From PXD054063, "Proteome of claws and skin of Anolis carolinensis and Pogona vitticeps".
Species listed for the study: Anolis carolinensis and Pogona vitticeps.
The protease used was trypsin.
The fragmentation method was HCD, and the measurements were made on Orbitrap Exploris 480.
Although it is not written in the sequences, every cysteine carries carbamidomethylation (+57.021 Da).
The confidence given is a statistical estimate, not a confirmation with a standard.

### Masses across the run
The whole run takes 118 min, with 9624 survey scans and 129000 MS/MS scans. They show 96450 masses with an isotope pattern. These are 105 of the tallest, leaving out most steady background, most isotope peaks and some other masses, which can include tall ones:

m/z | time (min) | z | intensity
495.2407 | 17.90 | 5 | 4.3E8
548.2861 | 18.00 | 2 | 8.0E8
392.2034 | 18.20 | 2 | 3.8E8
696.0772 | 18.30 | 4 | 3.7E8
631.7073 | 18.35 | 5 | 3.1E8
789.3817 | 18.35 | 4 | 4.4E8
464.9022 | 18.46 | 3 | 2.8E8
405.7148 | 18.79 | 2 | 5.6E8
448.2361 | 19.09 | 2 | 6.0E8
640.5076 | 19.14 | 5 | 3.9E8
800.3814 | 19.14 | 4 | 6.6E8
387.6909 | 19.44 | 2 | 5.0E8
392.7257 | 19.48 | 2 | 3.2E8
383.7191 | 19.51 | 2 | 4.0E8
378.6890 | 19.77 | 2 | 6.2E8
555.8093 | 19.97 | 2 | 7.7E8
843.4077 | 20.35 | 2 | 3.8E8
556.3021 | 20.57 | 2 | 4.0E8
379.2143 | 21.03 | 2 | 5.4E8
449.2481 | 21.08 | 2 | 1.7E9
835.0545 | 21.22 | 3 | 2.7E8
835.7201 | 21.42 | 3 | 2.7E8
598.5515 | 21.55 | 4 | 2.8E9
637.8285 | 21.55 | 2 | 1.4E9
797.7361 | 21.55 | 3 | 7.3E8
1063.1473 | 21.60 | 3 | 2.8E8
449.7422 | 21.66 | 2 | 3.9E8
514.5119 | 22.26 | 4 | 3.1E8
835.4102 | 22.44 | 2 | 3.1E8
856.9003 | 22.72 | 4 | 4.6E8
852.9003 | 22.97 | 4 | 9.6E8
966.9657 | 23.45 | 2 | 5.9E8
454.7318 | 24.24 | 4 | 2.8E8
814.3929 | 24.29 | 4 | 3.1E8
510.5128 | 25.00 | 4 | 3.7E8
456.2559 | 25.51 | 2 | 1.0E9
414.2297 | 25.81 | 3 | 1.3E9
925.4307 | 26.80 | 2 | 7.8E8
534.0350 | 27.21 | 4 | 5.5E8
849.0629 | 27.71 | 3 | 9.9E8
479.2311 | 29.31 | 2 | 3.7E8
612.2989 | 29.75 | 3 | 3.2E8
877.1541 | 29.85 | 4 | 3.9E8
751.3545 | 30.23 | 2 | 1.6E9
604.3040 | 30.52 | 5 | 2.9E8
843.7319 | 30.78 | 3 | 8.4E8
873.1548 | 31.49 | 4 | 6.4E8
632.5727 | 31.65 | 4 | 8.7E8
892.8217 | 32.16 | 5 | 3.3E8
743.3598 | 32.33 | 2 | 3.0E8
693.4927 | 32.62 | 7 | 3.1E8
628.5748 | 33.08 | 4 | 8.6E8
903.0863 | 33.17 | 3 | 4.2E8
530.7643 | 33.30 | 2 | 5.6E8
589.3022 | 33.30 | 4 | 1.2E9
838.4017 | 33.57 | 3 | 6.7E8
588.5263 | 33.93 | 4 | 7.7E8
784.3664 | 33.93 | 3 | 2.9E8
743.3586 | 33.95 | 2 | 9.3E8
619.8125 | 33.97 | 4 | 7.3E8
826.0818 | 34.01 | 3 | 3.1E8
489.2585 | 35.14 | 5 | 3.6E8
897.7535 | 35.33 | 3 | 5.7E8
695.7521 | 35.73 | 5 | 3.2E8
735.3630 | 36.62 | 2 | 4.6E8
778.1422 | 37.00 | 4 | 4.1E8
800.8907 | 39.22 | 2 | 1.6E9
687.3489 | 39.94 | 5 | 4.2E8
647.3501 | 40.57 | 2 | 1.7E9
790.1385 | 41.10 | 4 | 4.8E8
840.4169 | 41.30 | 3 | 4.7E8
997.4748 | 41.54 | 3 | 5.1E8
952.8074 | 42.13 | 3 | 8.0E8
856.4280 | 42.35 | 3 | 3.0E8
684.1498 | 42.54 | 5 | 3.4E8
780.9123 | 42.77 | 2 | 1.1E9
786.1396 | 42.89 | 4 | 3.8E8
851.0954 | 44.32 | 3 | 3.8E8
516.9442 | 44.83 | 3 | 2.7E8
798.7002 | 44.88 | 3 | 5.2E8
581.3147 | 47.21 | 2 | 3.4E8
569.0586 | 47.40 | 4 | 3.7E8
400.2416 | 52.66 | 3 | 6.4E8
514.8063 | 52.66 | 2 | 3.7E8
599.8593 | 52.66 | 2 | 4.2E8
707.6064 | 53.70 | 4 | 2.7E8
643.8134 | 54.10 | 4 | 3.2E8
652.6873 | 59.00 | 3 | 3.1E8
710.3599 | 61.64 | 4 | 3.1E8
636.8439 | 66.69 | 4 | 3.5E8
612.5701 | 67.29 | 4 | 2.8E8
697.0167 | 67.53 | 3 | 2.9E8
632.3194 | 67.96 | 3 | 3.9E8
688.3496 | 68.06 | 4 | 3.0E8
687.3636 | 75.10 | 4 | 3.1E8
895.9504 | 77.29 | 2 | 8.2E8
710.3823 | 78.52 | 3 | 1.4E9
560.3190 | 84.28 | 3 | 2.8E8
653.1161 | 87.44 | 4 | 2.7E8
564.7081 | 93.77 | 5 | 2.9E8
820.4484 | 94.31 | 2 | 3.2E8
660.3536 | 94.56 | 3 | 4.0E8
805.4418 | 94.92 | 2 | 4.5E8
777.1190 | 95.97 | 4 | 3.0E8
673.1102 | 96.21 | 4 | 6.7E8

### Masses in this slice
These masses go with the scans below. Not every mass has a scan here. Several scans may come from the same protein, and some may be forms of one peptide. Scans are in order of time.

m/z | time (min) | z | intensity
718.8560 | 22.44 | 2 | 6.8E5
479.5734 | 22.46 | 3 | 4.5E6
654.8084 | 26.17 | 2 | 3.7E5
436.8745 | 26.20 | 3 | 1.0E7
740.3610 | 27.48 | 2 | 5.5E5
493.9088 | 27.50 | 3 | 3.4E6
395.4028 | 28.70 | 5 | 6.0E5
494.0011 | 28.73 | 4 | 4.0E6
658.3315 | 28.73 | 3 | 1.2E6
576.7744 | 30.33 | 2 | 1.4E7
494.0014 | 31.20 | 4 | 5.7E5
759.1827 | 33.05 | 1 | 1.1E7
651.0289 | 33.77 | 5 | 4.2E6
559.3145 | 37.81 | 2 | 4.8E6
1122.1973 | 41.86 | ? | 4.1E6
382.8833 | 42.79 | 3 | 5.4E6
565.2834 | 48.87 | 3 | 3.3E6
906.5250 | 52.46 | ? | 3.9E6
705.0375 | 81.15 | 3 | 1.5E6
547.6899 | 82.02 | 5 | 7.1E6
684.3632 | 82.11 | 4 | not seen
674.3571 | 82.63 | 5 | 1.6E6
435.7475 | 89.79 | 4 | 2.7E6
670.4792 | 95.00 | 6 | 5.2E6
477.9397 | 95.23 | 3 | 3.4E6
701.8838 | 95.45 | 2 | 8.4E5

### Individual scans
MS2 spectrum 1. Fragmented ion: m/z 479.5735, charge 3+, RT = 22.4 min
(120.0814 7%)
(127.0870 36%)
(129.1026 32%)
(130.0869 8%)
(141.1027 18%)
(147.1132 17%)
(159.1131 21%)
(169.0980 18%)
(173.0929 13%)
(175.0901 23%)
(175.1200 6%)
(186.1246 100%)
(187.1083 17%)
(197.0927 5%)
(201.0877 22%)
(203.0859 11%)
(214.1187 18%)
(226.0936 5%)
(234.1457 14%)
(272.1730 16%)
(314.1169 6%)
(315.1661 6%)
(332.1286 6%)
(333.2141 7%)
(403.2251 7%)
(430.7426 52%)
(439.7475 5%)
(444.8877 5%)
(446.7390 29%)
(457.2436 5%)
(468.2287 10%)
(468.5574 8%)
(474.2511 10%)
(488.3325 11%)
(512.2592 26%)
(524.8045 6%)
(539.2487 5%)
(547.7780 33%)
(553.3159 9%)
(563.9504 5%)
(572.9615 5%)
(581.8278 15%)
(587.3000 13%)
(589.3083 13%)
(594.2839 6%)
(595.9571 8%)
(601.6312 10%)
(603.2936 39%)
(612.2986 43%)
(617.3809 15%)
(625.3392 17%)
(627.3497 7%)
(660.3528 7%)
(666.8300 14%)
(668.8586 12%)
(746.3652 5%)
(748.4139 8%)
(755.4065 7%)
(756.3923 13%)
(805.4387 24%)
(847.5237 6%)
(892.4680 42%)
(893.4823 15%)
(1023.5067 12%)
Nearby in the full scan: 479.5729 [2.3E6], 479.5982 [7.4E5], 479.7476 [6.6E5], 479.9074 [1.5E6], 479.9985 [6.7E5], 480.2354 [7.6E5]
Ranking:
* NVEAMSGMEGRKK (prob. 99%)
Matched peaks: y1 (147.1132); y4 (488.3325); y5 (617.3809); y6 (748.4139); y7 (805.4387); y7^2 (403.2251); y8 (892.4680); y8^2 (446.7390); y9 (1023.5067); y9^2 (512.2592); y10^2 (547.7780); y11^2 (612.2986); b2 (214.1187); y1-H2O (129.1026); y1-NH3 (130.0869); y11-H2O^2 (603.2936); b2-NH3 (197.0927); a2 (186.1246); a3 (315.1661); EA-CO internal (173.0929); AM-CO internal (175.0901); EA internal (201.0877); AM internal (203.0859); EAM-H2O internal (314.1169); EAM internal (332.1286)

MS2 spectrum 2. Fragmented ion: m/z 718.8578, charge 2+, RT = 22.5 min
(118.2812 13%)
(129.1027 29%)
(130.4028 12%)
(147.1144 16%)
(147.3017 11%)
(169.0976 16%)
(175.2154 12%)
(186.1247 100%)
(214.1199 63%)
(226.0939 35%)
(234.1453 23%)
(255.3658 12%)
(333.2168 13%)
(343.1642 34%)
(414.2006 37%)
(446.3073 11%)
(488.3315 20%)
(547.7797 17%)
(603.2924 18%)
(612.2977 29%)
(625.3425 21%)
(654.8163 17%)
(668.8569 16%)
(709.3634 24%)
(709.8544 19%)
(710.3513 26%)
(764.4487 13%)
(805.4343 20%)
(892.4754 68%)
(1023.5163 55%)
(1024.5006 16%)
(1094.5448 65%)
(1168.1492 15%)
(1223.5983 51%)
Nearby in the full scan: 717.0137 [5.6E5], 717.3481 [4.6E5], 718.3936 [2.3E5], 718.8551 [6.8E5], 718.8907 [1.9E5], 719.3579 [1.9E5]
The same neutral mass as scan 1, in a different charge state and at about the same time. Recurring here: that scan's b2, y1, y4, y7, y8, y9, y10^2 and y11^2.
Ranking:
* NVEAMSGMEGRKK (prob. 99%)
Matched peaks: y1 (147.1144); y4 (488.3315); y7 (805.4343); y8 (892.4754); y9 (1023.5163); y10 (1094.5448); y10^2 (547.7797); y11 (1223.5983); y11^2 (612.2977); b2 (214.1199); b3 (343.1642); b4 (414.2006); y1-H2O (129.1027); y11-H2O^2 (603.2924); a2 (186.1247); prec-H2O^2 (709.8544); prec-NH3^2 (710.3513)

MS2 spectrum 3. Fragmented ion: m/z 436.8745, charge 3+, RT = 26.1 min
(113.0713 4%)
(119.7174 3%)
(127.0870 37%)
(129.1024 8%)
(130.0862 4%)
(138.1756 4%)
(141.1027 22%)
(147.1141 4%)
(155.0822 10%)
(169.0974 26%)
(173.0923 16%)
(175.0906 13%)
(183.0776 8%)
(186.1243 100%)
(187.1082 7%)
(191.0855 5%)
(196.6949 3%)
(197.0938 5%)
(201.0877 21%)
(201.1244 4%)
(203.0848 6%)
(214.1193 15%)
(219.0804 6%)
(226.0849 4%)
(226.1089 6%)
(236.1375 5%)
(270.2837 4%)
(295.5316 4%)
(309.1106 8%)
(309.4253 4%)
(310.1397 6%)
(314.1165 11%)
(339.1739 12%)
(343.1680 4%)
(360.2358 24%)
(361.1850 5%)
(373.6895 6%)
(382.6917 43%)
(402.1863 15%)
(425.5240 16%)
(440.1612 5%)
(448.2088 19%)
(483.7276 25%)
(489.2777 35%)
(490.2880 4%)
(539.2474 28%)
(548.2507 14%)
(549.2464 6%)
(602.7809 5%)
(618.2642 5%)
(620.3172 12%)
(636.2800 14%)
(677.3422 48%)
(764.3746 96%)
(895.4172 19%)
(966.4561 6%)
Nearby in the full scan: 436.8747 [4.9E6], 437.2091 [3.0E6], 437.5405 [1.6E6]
Compared with scan 1, the neutral mass is about 128.10 Da lighter. Recurring here: scan 1's b2 and y1. Moved by the same mass, divided by the ion's charge: that scan's y4 to 360.2358 (y3 here), y5 to 489.2777 (y4 here), y6 to 620.3172 (y5 here), y7 to 677.3422 (y6 here), y7^2 to 339.1739 (y6^2 here).
Ranking:
* NVEAMSGMEGRK (prob. 99%)
Matched peaks: y1 (147.1141); y3 (360.2358); y4 (489.2777); y5 (620.3172); y6 (677.3422); y6^2 (339.1739); y7 (764.3746); y7^2 (382.6917); y8 (895.4172); y8^2 (448.2088); y9 (966.4561); y9^2 (483.7276); y10^2 (548.2507); b2 (214.1193); b3 (343.1680); y1-H2O (129.1024); y1-NH3 (130.0862); y4-H2O^2 (236.1375); y7-H2O^2 (373.6895); y10-H2O^2 (539.2474); b2-NH3 (197.0938); a2 (186.1243); EA-CO internal (173.0923); AM-CO internal (175.0906); EA-H2O internal (183.0776); MS-CO internal (191.0855); EA internal (201.0877); AM internal (203.0848); MS internal (219.0804)

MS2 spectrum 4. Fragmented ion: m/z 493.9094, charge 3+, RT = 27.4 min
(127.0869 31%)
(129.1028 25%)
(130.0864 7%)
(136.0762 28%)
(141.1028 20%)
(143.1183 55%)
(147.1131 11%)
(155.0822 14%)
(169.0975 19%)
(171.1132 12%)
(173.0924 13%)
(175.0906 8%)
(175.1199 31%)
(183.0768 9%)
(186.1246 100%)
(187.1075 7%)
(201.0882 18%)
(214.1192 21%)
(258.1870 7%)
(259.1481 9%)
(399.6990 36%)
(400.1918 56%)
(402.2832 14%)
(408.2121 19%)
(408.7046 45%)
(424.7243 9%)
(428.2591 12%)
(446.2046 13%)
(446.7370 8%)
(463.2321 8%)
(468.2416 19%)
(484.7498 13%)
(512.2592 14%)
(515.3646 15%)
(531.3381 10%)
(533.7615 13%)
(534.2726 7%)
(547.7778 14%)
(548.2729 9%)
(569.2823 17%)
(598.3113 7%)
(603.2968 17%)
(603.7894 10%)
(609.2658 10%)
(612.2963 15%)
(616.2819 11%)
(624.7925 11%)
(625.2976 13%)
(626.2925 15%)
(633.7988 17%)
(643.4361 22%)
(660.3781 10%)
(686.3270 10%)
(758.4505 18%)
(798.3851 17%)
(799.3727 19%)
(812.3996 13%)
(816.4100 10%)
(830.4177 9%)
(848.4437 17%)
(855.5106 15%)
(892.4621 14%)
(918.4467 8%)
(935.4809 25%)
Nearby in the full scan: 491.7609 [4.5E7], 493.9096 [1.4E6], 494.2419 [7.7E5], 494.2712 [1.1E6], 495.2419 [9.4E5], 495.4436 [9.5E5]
Compared with scan 2, this peptide measures about 43.01 Da heavier. Recurring here: scan 2's b2 and y1. Shifted by that mass, divided by the ion's charge: that scan's y4 to 531.3381, y7 to 848.4437, y8 to 935.4809, y10^2 to 569.2823, y11^2 to 633.7988.
Ranking:
* NVEAMSGMEGRK[Carbamyl]K (prob. 85%)
Matched peaks: y1 (147.1131); y4 (531.3381); y5 (660.3781); y7 (848.4437); y7^2 (424.7243); y8 (935.4809); y8^2 (468.2416); y9^2 (533.7615); y10^2 (569.2823); y11^2 (633.7988); b2 (214.1192); y1-H2O (129.1028); y1-NH3 (130.0864); y8-NH3 (918.4467); y11-H2O^2 (624.7925); a2 (186.1246); y11-H2O^2 13C (625.2976)

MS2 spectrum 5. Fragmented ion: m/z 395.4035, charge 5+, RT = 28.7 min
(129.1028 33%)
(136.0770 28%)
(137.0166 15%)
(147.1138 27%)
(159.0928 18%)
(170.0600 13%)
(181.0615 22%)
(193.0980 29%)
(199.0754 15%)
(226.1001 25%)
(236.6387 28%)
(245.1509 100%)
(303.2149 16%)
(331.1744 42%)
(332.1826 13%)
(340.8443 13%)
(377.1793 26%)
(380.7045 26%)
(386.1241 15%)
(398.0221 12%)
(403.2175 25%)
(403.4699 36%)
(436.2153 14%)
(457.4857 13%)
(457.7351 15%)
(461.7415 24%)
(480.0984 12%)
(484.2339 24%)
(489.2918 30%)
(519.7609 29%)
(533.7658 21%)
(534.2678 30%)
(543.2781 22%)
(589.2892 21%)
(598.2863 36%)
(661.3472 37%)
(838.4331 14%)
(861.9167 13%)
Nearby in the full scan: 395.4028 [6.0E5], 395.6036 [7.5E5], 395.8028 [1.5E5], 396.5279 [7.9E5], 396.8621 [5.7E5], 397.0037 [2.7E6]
Ranking:
* EDTEKERPVEVGDWRK (prob. 90%)
Matched peaks: y1 (147.1138); y2 (303.2149); y3 (489.2918); y3^2 (245.1509); y5 (661.3472); y5^2 (331.1744); y6^2 (380.7045); y1-H2O (129.1028); y3-NH3^2 (236.6387); b8-H2O^2 (484.2339); b9-H2O^2 (533.7658); b10-H2O^2 (598.2863); immonium W (159.0928)

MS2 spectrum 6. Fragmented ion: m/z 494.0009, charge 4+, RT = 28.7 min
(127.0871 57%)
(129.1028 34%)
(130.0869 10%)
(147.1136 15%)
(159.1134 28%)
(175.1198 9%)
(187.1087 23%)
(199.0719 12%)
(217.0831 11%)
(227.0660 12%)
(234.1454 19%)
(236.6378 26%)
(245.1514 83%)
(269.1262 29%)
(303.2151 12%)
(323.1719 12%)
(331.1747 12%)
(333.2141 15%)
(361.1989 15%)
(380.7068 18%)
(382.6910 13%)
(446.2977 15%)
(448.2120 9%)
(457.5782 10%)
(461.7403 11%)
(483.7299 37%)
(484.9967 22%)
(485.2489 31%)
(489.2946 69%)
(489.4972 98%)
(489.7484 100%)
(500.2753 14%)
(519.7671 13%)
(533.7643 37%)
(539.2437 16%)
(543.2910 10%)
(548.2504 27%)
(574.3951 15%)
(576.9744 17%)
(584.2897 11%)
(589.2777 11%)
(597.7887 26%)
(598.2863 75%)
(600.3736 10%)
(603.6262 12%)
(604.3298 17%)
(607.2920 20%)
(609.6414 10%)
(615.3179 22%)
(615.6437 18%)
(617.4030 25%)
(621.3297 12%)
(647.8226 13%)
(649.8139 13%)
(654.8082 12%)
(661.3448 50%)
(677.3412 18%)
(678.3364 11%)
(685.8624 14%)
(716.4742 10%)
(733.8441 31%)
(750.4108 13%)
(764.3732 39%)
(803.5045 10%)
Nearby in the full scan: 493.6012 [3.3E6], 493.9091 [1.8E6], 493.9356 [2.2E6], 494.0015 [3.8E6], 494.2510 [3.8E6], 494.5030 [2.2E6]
Same neutral mass as scan 5, at another charge and at about the same time. Recurring here: scan 5's y1, y2, y3, y3^2, y5, y5^2 and y6^2.
Ranking:
* EDTEKERPVEVGDWRK (prob. 99%)
Matched peaks: y1 (147.1136); y2 (303.2151); y3 (489.2946); y3^2 (245.1514); y4 (604.3298); y5 (661.3448); y5^2 (331.1747); y6^2 (380.7068); y9^2 (543.2910); y11^2 (685.8624); y11^3 (457.5782); y12^3 (500.2753); y14^3 (576.9744); y15^3 (615.3179); y15^4 (461.7403); b10^2 (607.2920); y1-H2O (129.1028); y1-NH3 (130.0869); y3-NH3^2 (236.6378); y11-NH3^2 (677.3412); b2-H2O (227.0660); b9-H2O^2 (533.7643); b10-H2O^2 (598.2863); b11-H2O^2 (647.8226); b13-H2O^2 (733.8441); a2 (217.0831); prec-H2O^4 (489.4972); prec-NH3^4 (489.7484)

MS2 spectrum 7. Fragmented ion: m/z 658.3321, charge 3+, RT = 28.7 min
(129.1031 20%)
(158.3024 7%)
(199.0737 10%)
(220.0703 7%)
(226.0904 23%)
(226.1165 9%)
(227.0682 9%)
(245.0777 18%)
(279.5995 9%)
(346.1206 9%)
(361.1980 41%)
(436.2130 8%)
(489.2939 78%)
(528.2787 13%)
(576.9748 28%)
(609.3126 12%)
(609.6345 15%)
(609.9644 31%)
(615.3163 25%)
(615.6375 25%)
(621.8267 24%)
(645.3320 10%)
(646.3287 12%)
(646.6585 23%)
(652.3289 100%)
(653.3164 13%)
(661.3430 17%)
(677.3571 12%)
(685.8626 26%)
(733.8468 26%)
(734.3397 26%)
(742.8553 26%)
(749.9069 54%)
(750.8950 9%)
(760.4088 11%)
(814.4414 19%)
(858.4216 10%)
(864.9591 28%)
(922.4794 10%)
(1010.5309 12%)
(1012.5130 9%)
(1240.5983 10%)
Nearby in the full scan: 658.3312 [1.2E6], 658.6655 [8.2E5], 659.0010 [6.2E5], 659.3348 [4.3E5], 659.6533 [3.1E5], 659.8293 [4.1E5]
The same neutral mass as scan 6, in a different charge state and at about the same time. Shared peaks include scan 6's y3, y5, y11^2, y14^3 and y15^3.
Ranking:
* EDTEKERPVEVGDWRK (prob. 99%)
Matched peaks: y3 (489.2939); y5 (661.3430); y6 (760.4088); y11^2 (685.8626); y12^2 (749.9069); y13^2 (814.4414); y14^2 (864.9591); y14^3 (576.9748); y15^2 (922.4794); y15^3 (615.3163); b2 (245.0777); b3 (346.1206); b13^2 (742.8553); y1-H2O (129.1031); y11-NH3^2 (677.3571); b2-H2O (227.0682); b13-H2O^2 (733.8468); b13-NH3^2 (734.3397); prec-H2O^3 (652.3289)

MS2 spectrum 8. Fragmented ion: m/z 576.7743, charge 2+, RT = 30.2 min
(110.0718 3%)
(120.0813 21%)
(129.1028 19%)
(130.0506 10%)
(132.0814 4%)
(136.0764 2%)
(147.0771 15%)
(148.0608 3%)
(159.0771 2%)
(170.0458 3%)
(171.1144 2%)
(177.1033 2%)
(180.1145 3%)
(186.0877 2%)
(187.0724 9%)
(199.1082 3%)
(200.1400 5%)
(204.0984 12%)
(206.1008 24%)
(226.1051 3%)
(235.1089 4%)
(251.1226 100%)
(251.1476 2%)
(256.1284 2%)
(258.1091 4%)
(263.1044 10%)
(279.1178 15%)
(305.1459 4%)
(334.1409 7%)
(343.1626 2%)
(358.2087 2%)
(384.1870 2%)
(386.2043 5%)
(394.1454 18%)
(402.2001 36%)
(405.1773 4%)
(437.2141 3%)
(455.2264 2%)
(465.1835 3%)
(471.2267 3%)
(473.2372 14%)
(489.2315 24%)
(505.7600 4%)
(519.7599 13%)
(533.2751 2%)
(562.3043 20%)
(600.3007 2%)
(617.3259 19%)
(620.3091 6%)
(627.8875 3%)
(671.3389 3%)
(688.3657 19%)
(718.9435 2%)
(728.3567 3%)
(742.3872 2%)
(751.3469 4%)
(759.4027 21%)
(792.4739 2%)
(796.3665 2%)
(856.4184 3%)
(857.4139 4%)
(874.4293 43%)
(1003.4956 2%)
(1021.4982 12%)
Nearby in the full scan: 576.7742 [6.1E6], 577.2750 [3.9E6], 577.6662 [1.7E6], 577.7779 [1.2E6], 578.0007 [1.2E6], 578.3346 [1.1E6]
Ranking:
* MFDAAKSPTGQ (prob. 99%)
Matched peaks: y1 (147.0771); y2 (204.0984); y3 (305.1459); y4 (402.2001); y5 (489.2315); y6 (617.3259); y7 (688.3657); y8 (759.4027); y9 (874.4293); y10 (1021.4982); b2 (279.1178); b3 (394.1454); b4 (465.1835); b7 (751.3469); y1-NH3 (130.0506); y2-H2O (186.0877); y2-NH3 (187.0724); y4-H2O (384.1870); y5-H2O (471.2267); y6-NH3 (600.3007); y7-NH3 (671.3389); y9-H2O (856.4184); y10-H2O (1003.4956); a2 (251.1226); TG internal (159.0771); PT-CO internal (171.1144); PT internal (199.1082); AK internal (200.1400); FD-CO internal (235.1089); PTG internal (256.1284); DAA internal (258.1091); FD internal (263.1044); FDA internal (334.1409); SPTG internal (343.1626); AAKS internal (358.2087); DAAK internal (386.2043); FDAA internal (405.1773); immonium F (120.0813)

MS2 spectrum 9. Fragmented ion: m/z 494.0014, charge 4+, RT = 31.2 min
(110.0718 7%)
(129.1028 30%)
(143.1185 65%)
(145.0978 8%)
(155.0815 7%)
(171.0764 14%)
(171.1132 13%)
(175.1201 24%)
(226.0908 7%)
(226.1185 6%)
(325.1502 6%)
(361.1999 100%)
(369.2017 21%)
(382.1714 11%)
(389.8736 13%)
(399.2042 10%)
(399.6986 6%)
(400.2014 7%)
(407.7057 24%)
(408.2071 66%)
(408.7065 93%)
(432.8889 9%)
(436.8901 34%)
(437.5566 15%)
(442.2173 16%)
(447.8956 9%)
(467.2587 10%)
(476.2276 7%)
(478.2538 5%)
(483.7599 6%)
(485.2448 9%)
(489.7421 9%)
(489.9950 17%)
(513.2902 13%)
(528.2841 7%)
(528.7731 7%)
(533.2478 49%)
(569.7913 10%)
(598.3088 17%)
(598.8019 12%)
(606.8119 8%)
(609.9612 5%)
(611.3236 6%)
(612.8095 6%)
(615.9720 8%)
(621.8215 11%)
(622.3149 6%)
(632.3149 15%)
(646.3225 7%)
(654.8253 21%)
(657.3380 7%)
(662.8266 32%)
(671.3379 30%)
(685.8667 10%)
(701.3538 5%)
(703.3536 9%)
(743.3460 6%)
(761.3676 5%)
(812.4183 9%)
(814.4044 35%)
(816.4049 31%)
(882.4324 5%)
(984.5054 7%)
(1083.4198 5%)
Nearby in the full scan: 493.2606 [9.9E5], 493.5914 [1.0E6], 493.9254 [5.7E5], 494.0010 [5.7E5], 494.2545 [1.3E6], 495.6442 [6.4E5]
Ranking:
* KEDTEKERPVEVGDWR (prob. 99%)
Matched peaks: y1 (175.1201); y2 (361.1999); y3 (476.2276); y4 (533.2478); y5 (632.3149); y6 (761.3676); y10^2 (621.8215); y11^2 (685.8667); b10^2 (606.8119); b11^2 (671.3379); b11^3 (447.8956); y6-H2O (743.3460); y10-H2O^2 (612.8095); b10-NH3^2 (598.3088); b11-NH3^2 (662.8266); prec-NH3^4 (489.7421); prec-NH3^4 13C (489.9950)

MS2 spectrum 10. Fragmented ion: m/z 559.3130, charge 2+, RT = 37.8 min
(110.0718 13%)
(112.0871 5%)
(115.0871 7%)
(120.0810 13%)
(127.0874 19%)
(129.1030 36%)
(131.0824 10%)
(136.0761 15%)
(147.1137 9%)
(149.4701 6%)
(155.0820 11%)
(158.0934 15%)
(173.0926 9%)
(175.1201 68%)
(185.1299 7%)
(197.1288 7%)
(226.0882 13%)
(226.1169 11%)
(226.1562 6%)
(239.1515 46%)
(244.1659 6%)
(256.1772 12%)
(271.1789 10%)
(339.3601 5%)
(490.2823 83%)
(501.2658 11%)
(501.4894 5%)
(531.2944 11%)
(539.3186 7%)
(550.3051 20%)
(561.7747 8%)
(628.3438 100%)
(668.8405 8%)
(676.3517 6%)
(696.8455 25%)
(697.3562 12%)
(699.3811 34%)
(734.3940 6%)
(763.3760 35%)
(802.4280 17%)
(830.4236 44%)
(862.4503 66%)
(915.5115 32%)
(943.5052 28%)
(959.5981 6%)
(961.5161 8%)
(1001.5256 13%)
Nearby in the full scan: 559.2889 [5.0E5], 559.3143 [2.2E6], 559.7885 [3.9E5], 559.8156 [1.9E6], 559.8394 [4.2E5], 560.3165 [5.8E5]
Ranking:
* VRVSADAMLR (prob. 99%)
Matched peaks: y1 (175.1201); y4 (490.2823); y6 (676.3517); y7 (763.3760); y8 (862.4503); b2 (256.1772); b6 (628.3438); b7 (699.3811); b8 (830.4236); b9 (943.5052); y1-NH3 (158.0934); y2-NH3 (271.1789); y9-NH3 (1001.5256); y9-NH3^2 (501.2658); b2-NH3 (239.1515); a8 (802.4280); a9 (915.5115); prec-H2O^2 (550.3051); immonium R-NH3 (112.0871)

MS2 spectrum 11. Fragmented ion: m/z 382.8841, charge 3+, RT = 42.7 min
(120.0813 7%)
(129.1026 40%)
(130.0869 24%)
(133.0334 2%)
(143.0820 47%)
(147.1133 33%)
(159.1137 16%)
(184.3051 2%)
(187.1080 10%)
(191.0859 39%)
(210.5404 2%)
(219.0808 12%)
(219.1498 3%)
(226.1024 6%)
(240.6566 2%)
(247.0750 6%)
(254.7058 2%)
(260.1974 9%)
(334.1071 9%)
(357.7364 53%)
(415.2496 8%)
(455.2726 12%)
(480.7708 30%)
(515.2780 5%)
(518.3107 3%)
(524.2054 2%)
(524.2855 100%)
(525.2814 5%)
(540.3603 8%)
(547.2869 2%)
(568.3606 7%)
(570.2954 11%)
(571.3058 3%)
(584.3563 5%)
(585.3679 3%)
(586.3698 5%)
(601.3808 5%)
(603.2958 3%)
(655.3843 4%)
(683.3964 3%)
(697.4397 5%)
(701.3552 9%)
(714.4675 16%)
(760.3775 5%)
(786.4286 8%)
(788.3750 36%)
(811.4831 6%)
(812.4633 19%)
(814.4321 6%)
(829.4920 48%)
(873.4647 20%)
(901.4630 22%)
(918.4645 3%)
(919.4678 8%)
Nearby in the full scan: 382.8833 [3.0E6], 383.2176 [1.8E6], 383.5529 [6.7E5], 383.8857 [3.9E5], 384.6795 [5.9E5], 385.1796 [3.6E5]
Ranking:
* VSMDLRANLK (prob. 99%)
Matched peaks: y1 (147.1133); y2 (260.1974); y5 (601.3808); y6 (714.4675); y6^2 (357.7364); y7 (829.4920); y7^2 (415.2496); y8^2 (480.7708); y9^2 (524.2855); b2 (187.1080); y1-H2O (129.1026); y1-NH3 (130.0869); y5-NH3 (584.3563); y6-NH3 (697.4397); y7-H2O (811.4831); y7-NH3 (812.4633); y9-H2O^2 (515.2780); a2 (159.1137); SM-CO internal (191.0859); SM internal (219.0808); MD internal (247.0750); SMD internal (334.1071); LRAN internal (455.2726)

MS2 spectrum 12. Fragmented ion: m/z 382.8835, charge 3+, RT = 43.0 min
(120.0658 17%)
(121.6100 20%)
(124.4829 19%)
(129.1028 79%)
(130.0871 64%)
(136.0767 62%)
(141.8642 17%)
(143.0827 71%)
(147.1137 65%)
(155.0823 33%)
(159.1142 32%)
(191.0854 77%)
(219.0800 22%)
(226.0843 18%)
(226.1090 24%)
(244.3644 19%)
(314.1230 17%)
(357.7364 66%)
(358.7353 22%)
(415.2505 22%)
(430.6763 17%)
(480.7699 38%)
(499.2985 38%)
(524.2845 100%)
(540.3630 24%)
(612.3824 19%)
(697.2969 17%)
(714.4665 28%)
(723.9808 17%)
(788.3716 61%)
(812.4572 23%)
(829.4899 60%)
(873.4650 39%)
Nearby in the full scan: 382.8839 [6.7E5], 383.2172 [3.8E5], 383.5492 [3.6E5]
Same precursor as scan 11 and at about the same time. The peaks in common include scan 11's y1, y6, y6^2, y7, y7^2, y8^2 and y9^2.
Ranking:
* VSMDLRANLK (prob. 99%)
Matched peaks: y1 (147.1137); y6 (714.4665); y6^2 (357.7364); y7 (829.4899); y7^2 (415.2505); y8^2 (480.7699); y9^2 (524.2845); y1-H2O (129.1028); y1-NH3 (130.0871); a2 (159.1142)

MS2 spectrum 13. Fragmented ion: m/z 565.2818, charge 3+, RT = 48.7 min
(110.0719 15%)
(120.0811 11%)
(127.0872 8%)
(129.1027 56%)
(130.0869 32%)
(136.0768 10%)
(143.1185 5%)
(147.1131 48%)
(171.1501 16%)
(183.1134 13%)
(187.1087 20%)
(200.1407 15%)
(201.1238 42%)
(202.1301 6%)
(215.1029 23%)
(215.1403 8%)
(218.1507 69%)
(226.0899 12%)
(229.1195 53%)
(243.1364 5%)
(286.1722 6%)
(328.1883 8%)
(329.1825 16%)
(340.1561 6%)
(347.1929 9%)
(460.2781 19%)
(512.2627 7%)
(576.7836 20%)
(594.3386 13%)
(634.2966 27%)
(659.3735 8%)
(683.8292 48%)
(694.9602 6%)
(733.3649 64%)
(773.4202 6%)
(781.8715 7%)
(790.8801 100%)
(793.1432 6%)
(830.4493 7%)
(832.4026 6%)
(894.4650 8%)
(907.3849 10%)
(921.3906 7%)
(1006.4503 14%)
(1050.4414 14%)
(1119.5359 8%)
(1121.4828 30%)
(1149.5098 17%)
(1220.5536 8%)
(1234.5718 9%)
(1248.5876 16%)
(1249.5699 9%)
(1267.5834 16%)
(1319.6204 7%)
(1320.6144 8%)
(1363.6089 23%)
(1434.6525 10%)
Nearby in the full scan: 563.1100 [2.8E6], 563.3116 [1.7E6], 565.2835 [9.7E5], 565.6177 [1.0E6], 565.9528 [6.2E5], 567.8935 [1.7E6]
Ranking:
* IDVVDEERYDIEAK (prob. 99%)
Matched peaks: y1 (147.1131); y2 (218.1507); y3 (347.1929); y4 (460.2781); y7 (894.4650); y8^2 (512.2627); y9^2 (576.7836); y10 (1267.5834); y10^2 (634.2966); y11^2 (683.8292); y12^2 (733.3649); y13^2 (790.8801); b2 (229.1195); b3 (328.1883); b9 (1119.5359); b10 (1234.5718); y1-H2O (129.1027); y1-NH3 (130.0869); y2-H2O (200.1407); y3-H2O (329.1825); y10-H2O (1249.5699); y13-H2O^2 (781.8715); a2 (201.1238); DV-CO internal (187.1087); DV internal (215.1029); IE-CO internal (215.1403); IE internal (243.1364); immonium Y (136.0768)

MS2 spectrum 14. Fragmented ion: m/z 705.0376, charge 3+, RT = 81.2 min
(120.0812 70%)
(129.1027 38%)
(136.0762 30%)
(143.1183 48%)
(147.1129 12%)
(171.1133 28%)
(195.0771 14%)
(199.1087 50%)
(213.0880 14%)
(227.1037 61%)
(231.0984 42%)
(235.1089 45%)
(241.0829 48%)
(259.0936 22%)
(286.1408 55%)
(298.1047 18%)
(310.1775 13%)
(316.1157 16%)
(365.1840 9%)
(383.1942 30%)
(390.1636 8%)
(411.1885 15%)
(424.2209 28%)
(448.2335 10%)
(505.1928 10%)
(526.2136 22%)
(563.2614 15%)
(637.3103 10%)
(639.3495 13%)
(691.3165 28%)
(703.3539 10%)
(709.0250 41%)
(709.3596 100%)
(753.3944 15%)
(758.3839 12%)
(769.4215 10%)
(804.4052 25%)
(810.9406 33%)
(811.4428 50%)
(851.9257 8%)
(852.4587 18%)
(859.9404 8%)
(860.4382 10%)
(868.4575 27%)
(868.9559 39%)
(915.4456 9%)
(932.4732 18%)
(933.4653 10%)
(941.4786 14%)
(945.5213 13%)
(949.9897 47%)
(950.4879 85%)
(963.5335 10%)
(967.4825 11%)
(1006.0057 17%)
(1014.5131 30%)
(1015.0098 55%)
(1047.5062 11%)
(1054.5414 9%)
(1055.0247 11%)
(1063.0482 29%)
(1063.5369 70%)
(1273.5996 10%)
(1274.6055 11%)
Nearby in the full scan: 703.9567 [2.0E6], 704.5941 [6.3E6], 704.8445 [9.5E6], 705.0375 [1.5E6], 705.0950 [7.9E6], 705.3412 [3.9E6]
Ranking:
* VAPLHTSGLSFAQLQDLCR (prob. 90%)
Matched peaks: y3 (448.2335); y4 (563.2614); y5 (691.3165); y6 (804.4052); y7 (932.4732); b2 (171.1133); b6^2 (310.1775); b10 (963.5335); y7-NH3 (915.4456); b10-H2O (945.5213); a2 (143.1183); immonium F (120.0812)

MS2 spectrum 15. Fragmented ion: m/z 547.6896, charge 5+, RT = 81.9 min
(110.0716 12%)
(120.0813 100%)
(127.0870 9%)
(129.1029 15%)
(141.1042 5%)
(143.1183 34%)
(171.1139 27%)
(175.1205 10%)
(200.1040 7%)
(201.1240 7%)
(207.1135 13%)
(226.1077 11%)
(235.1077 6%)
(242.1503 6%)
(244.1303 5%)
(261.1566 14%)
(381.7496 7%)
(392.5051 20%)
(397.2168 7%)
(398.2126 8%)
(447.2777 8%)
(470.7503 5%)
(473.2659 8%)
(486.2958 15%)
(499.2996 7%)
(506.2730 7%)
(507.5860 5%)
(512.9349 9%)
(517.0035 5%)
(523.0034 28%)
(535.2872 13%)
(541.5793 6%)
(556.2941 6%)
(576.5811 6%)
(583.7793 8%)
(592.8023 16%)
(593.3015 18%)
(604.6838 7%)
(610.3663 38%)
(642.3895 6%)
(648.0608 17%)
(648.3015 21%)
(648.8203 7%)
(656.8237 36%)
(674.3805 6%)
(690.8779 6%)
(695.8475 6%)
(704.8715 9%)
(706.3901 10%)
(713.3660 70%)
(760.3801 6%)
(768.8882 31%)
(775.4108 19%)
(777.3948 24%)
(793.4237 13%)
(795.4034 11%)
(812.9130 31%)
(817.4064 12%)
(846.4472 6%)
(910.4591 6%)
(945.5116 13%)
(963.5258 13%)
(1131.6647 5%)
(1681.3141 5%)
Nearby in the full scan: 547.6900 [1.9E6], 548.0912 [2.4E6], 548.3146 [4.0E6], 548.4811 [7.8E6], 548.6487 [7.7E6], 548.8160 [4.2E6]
Ranking:
* VAPLHTSGLSFAQLQDLCRELHNK (prob. 90%)
Matched peaks: y2 (261.1566); y3 (398.2126); y8^2 (535.2872); y9^2 (592.8023); y10^2 (656.8237); y11^2 (713.3660); y12^2 (777.3948); y13^2 (812.9130); b2 (171.1139); b7 (706.3901); b10 (963.5258); y1-H2O (129.1029); y2-NH3 (244.1303); y10-NH3^2 (648.3015); y12-NH3^2 (768.8882); b10-H2O (945.5116); b10-H2O^2 (473.2659); a2 (143.1183); AQ internal (200.1040); LS internal (201.1240); SF-CO internal (207.1135); SF internal (235.1077); QL internal (242.1503); PLHTSG internal (593.3015); immonium H (110.0716); immonium F (120.0813)

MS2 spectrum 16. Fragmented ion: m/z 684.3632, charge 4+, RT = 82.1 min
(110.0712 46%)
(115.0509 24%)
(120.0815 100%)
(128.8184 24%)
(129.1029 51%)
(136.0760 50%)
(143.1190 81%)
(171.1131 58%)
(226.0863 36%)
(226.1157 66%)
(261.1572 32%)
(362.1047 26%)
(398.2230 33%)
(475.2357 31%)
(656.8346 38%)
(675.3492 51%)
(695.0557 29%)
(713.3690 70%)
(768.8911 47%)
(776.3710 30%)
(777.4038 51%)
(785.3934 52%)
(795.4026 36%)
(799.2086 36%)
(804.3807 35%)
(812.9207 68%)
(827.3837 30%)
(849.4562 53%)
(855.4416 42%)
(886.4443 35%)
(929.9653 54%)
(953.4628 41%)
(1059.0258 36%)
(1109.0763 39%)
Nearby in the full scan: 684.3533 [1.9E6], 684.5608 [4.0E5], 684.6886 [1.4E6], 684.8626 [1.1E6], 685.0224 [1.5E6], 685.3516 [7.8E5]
Same neutral mass as scan 15, at another charge and at about the same time. Recurring here: scan 15's b2, y2, y10^2, y11^2, y12^2 and y13^2.
Ranking:
* VAPLHTSGLSFAQLQDLCRELHNK (prob. 90%)
Matched peaks: y2 (261.1572); y10^2 (656.8346); y11^2 (713.3690); y12^2 (777.4038); y13^2 (812.9207); y14^2 (886.4443); y15^2 (929.9653); y19^2 (1109.0763); y20^3 (785.3934); y22^3 (855.4416); b2 (171.1131); y1-H2O (129.1029); y12-NH3^2 (768.8911); a2 (143.1190); immonium H (110.0712); immonium F (120.0815)

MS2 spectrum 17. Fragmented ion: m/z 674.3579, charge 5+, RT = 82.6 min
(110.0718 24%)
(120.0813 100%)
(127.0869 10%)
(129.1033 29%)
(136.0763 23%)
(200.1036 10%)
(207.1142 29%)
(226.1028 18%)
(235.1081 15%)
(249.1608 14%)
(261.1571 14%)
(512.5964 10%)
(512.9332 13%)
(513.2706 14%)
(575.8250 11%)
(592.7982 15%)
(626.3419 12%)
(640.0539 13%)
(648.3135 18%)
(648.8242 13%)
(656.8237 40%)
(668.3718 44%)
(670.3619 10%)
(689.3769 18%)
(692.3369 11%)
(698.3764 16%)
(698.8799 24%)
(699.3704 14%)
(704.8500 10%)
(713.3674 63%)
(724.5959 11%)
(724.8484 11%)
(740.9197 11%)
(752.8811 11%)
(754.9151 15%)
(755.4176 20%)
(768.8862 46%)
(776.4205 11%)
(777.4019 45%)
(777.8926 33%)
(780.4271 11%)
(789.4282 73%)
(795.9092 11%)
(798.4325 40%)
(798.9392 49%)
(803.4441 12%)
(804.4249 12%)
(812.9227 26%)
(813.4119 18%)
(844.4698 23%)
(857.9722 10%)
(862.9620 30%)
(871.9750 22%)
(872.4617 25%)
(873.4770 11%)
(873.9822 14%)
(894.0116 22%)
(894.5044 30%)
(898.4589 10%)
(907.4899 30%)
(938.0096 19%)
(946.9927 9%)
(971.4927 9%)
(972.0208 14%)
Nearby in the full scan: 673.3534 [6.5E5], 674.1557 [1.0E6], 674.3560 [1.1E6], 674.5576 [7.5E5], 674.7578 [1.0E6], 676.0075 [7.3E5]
Ranking:
* YLAERVAPLHTSGLSFAQLQDLCRELHNK isolated at M+1 (prob. 80%)
* YLAERVAPLHTSGLSFAQ[Deamidated]LQDLCRELHNK (prob. 5%)
The 1 Da shift has two readings: isotope or deamidation.
Matched peaks, assuming the first: y2 (261.1571); y9^2 (592.7982); y10^2 (656.8237); y11^2 (713.3674); y12^2 (777.4019); y13^2 (812.9227); b7 (803.4441); b10^2 (575.8250); b11^2 (626.3419); b13^2 (698.3764); b14^2 (754.9151); b15^2 (798.4325); b16^2 (871.9750); b17^2 (907.4899); b22^3 (804.4249); y1-H2O (129.1033); y10-NH3^2 (648.3135); y11-NH3^2 (704.8500); y12-NH3^2 (768.8862); b13-H2O^2 (689.3769); b15-H2O^2 (789.4282); b16-H2O^2 (862.9620); a2 (249.1608); AQ internal (200.1036); SF-CO internal (207.1142); SF internal (235.1081); immonium H (110.0718); immonium F (120.0813); immonium Y (136.0763); b13^2 13C (698.8799); b14^2 13C (755.4176); b15^2 13C (798.9392)

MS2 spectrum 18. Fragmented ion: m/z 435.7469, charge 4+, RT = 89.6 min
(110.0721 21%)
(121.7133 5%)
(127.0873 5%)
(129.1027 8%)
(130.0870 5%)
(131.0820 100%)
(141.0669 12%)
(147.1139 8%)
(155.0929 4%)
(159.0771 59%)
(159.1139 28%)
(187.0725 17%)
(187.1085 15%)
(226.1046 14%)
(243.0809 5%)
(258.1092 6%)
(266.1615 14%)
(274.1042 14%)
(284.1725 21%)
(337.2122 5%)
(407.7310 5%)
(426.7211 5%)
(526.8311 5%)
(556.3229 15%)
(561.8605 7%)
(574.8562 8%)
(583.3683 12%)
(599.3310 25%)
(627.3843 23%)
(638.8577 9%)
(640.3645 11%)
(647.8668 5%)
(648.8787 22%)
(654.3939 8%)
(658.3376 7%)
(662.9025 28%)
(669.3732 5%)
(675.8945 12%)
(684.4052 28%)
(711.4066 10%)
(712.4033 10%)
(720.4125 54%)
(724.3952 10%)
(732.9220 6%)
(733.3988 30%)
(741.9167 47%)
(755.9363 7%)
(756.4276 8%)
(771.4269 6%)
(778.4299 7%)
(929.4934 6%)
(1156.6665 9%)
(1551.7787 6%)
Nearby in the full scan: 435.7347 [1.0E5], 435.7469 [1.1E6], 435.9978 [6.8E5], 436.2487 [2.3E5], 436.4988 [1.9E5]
Ranking:
* VSADAMLRALLGSK[Carbamyl]HK (prob. 70%)
Matched peaks: y1 (147.1139); y2 (284.1725); y5 (599.3310); y6 (712.4033); y10^2 (583.3683); y11^2 (648.8787); y12^2 (684.4052); y13^2 (741.9167); b2 (187.1085); y1-H2O (129.1027); y1-NH3 (130.0870); y2-H2O (266.1615); y10-NH3^2 (574.8562); y11-NH3^2 (640.3645); y12-NH3^2 (675.8945); y13-H2O^2 (732.9220); y13-NH3^2 (733.3988); a2 (159.1139); ADA internal (258.1092); SAD internal (274.1042); immonium H (110.0721)

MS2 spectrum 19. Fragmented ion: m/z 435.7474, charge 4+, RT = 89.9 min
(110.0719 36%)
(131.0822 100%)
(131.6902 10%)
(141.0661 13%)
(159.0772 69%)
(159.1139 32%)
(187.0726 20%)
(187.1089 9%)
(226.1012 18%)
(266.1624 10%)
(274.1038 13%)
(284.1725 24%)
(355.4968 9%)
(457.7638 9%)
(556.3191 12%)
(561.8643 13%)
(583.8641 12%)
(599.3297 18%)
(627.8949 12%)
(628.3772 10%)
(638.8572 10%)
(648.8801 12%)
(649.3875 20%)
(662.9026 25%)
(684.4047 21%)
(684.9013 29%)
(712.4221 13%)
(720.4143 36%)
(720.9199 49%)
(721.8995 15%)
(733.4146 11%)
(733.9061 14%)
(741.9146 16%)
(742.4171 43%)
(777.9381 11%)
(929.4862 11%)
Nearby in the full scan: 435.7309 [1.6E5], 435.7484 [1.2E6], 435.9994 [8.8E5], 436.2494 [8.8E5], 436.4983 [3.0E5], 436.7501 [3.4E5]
Ranking:
* VSADAMLRALLGSK[Carbamyl]HK (prob. 35%)
Matched peaks: y2 (284.1725); y5 (599.3297); y6 (712.4221); y11^2 (648.8801); y12^2 (684.4047); y13^2 (741.9146); b2 (187.1089); y2-H2O (266.1624); y13-NH3^2 (733.4146); a2 (159.1139); SAD internal (274.1038); immonium H (110.0719); y12^2 13C (684.9013)

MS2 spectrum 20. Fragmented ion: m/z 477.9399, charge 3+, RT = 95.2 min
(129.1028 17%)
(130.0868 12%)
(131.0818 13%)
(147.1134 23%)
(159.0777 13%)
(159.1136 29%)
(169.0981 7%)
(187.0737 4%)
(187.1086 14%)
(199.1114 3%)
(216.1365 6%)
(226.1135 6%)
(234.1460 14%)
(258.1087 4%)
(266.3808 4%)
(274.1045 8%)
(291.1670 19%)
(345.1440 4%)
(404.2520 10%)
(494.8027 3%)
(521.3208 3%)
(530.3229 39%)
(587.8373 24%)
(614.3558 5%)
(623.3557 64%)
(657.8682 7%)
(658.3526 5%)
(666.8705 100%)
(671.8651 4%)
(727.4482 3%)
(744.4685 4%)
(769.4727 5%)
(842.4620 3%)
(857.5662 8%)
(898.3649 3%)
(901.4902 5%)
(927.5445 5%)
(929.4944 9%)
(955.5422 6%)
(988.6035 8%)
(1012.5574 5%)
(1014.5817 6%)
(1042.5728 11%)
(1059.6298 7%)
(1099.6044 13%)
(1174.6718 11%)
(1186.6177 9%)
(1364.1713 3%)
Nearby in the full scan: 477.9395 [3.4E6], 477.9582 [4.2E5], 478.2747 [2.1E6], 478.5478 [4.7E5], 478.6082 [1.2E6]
Ranking:
* VSADAMLRALLGSK (prob. 99%)
Matched peaks: y1 (147.1134); y2 (234.1460); y3 (291.1670); y4 (404.2520); y7 (744.4685); y8 (857.5662); y9 (988.6035); y9^2 (494.8027); y10 (1059.6298); y10^2 (530.3229); y11 (1174.6718); y11^2 (587.8373); y12^2 (623.3557); y13^2 (666.8705); b2 (187.1086); y1-H2O (129.1028); y1-NH3 (130.0868); y2-H2O (216.1365); y7-NH3 (727.4482); y10-H2O^2 (521.3208); y12-H2O^2 (614.3558); y13-H2O^2 (657.8682); y13-NH3^2 (658.3526); b2-H2O (169.0981); a2 (159.1136); SA-CO internal (131.0818); SA internal (159.0777); AD internal (187.0737); ADA internal (258.1087); SAD internal (274.1045); SADA internal (345.1440)

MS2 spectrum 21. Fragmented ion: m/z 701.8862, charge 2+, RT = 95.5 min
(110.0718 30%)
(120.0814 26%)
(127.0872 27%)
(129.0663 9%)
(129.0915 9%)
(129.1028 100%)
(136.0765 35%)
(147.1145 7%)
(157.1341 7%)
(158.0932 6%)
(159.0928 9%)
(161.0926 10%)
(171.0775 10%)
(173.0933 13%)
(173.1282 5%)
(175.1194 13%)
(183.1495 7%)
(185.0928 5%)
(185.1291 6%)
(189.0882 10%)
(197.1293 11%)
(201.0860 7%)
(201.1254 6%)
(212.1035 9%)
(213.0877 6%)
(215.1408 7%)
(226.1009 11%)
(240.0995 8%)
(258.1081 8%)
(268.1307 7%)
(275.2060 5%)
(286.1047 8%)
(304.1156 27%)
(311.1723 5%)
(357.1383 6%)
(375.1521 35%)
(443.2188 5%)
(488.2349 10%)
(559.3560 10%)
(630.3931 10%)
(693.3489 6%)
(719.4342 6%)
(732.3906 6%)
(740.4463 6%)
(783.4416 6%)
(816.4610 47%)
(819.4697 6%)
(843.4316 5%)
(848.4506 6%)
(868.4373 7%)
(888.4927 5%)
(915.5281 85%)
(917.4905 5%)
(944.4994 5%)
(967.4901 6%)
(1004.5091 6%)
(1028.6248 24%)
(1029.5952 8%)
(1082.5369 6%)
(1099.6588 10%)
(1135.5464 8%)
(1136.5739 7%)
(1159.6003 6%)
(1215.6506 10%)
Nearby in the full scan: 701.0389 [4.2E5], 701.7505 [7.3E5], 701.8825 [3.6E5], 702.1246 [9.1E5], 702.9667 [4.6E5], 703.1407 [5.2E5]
Ranking:
* TSDAIVDAALSALR (prob. 99%)
Matched peaks: y1 (175.1194); y5 (559.3560); y6 (630.3931); y8 (816.4610); y9 (915.5281); y10 (1028.6248); y11 (1099.6588); b2 (189.0882); b3 (304.1156); b4 (375.1521); b5 (488.2349); y1-NH3 (158.0932); b2-H2O (171.0775); b3-H2O (286.1047); b4-H2O (357.1383); a2 (161.0926); DAA internal (258.1081)

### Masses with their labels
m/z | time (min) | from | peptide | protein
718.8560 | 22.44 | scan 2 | NVEAMSGMEGRKK | TNNI1
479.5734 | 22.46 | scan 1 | NVEAMSGMEGRKK | TNNI1
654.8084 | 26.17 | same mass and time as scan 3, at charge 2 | NVEAMSGMEGRK | TNNI1
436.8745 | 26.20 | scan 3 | NVEAMSGMEGRK | TNNI1
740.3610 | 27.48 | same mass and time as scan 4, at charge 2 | NVEAMSGMEGRK[Carbamyl]K | TNNI1
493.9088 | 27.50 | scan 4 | NVEAMSGMEGRK[Carbamyl]K | TNNI1
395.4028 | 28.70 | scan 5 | EDTEKERPVEVGDWRK | TNNI1
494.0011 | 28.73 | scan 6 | EDTEKERPVEVGDWRK | TNNI1
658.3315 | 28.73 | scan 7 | EDTEKERPVEVGDWRK | TNNI1
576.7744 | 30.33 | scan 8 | MFDAAKSPTGQ | TNNI1
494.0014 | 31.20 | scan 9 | KEDTEKERPVEVGDWR | TNNI1
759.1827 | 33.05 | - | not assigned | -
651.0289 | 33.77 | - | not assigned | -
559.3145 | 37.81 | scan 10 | VRVSADAMLR | TNNI1
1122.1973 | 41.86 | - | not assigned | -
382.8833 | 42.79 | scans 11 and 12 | VSMDLRANLK | TNNI1
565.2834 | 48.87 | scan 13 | IDVVDEERYDIEAK | TNNI1
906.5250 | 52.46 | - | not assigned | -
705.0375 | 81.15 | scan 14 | VAPLHTSGLSFAQLQDLCR | TNNI1
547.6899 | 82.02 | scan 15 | VAPLHTSGLSFAQLQDLCRELHNK | TNNI1
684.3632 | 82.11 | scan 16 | VAPLHTSGLSFAQLQDLCRELHNK | TNNI1
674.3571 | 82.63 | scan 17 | YLAERVAPLHTSGLSFAQLQDLCRELHNK isolated at M+1 (uncertain) | TNNI1
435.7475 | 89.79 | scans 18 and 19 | VSADAMLRALLGSK[Carbamyl]HK (uncertain) | TNNI1, if the peptide is right
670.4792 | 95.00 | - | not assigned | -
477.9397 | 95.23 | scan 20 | VSADAMLRALLGSK | TNNI1
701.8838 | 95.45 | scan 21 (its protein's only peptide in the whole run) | TSDAIVDAALSALR | PDIA6 (rests on one peptide)

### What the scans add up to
- Scans 1, 2, 3, 4, 5, 6, 7, 8, 9, 10, 11, 12, 13, 14, 15, 16, 17 and 20: 12 peptides of Troponin I, slow skeletal muscle (TNNI1, A0ABM5G6G3). These scans cover residues 23-65, 95-110, 113-122 and 126-166 of its 166 residues. Scans 18 and 19 may belong here too.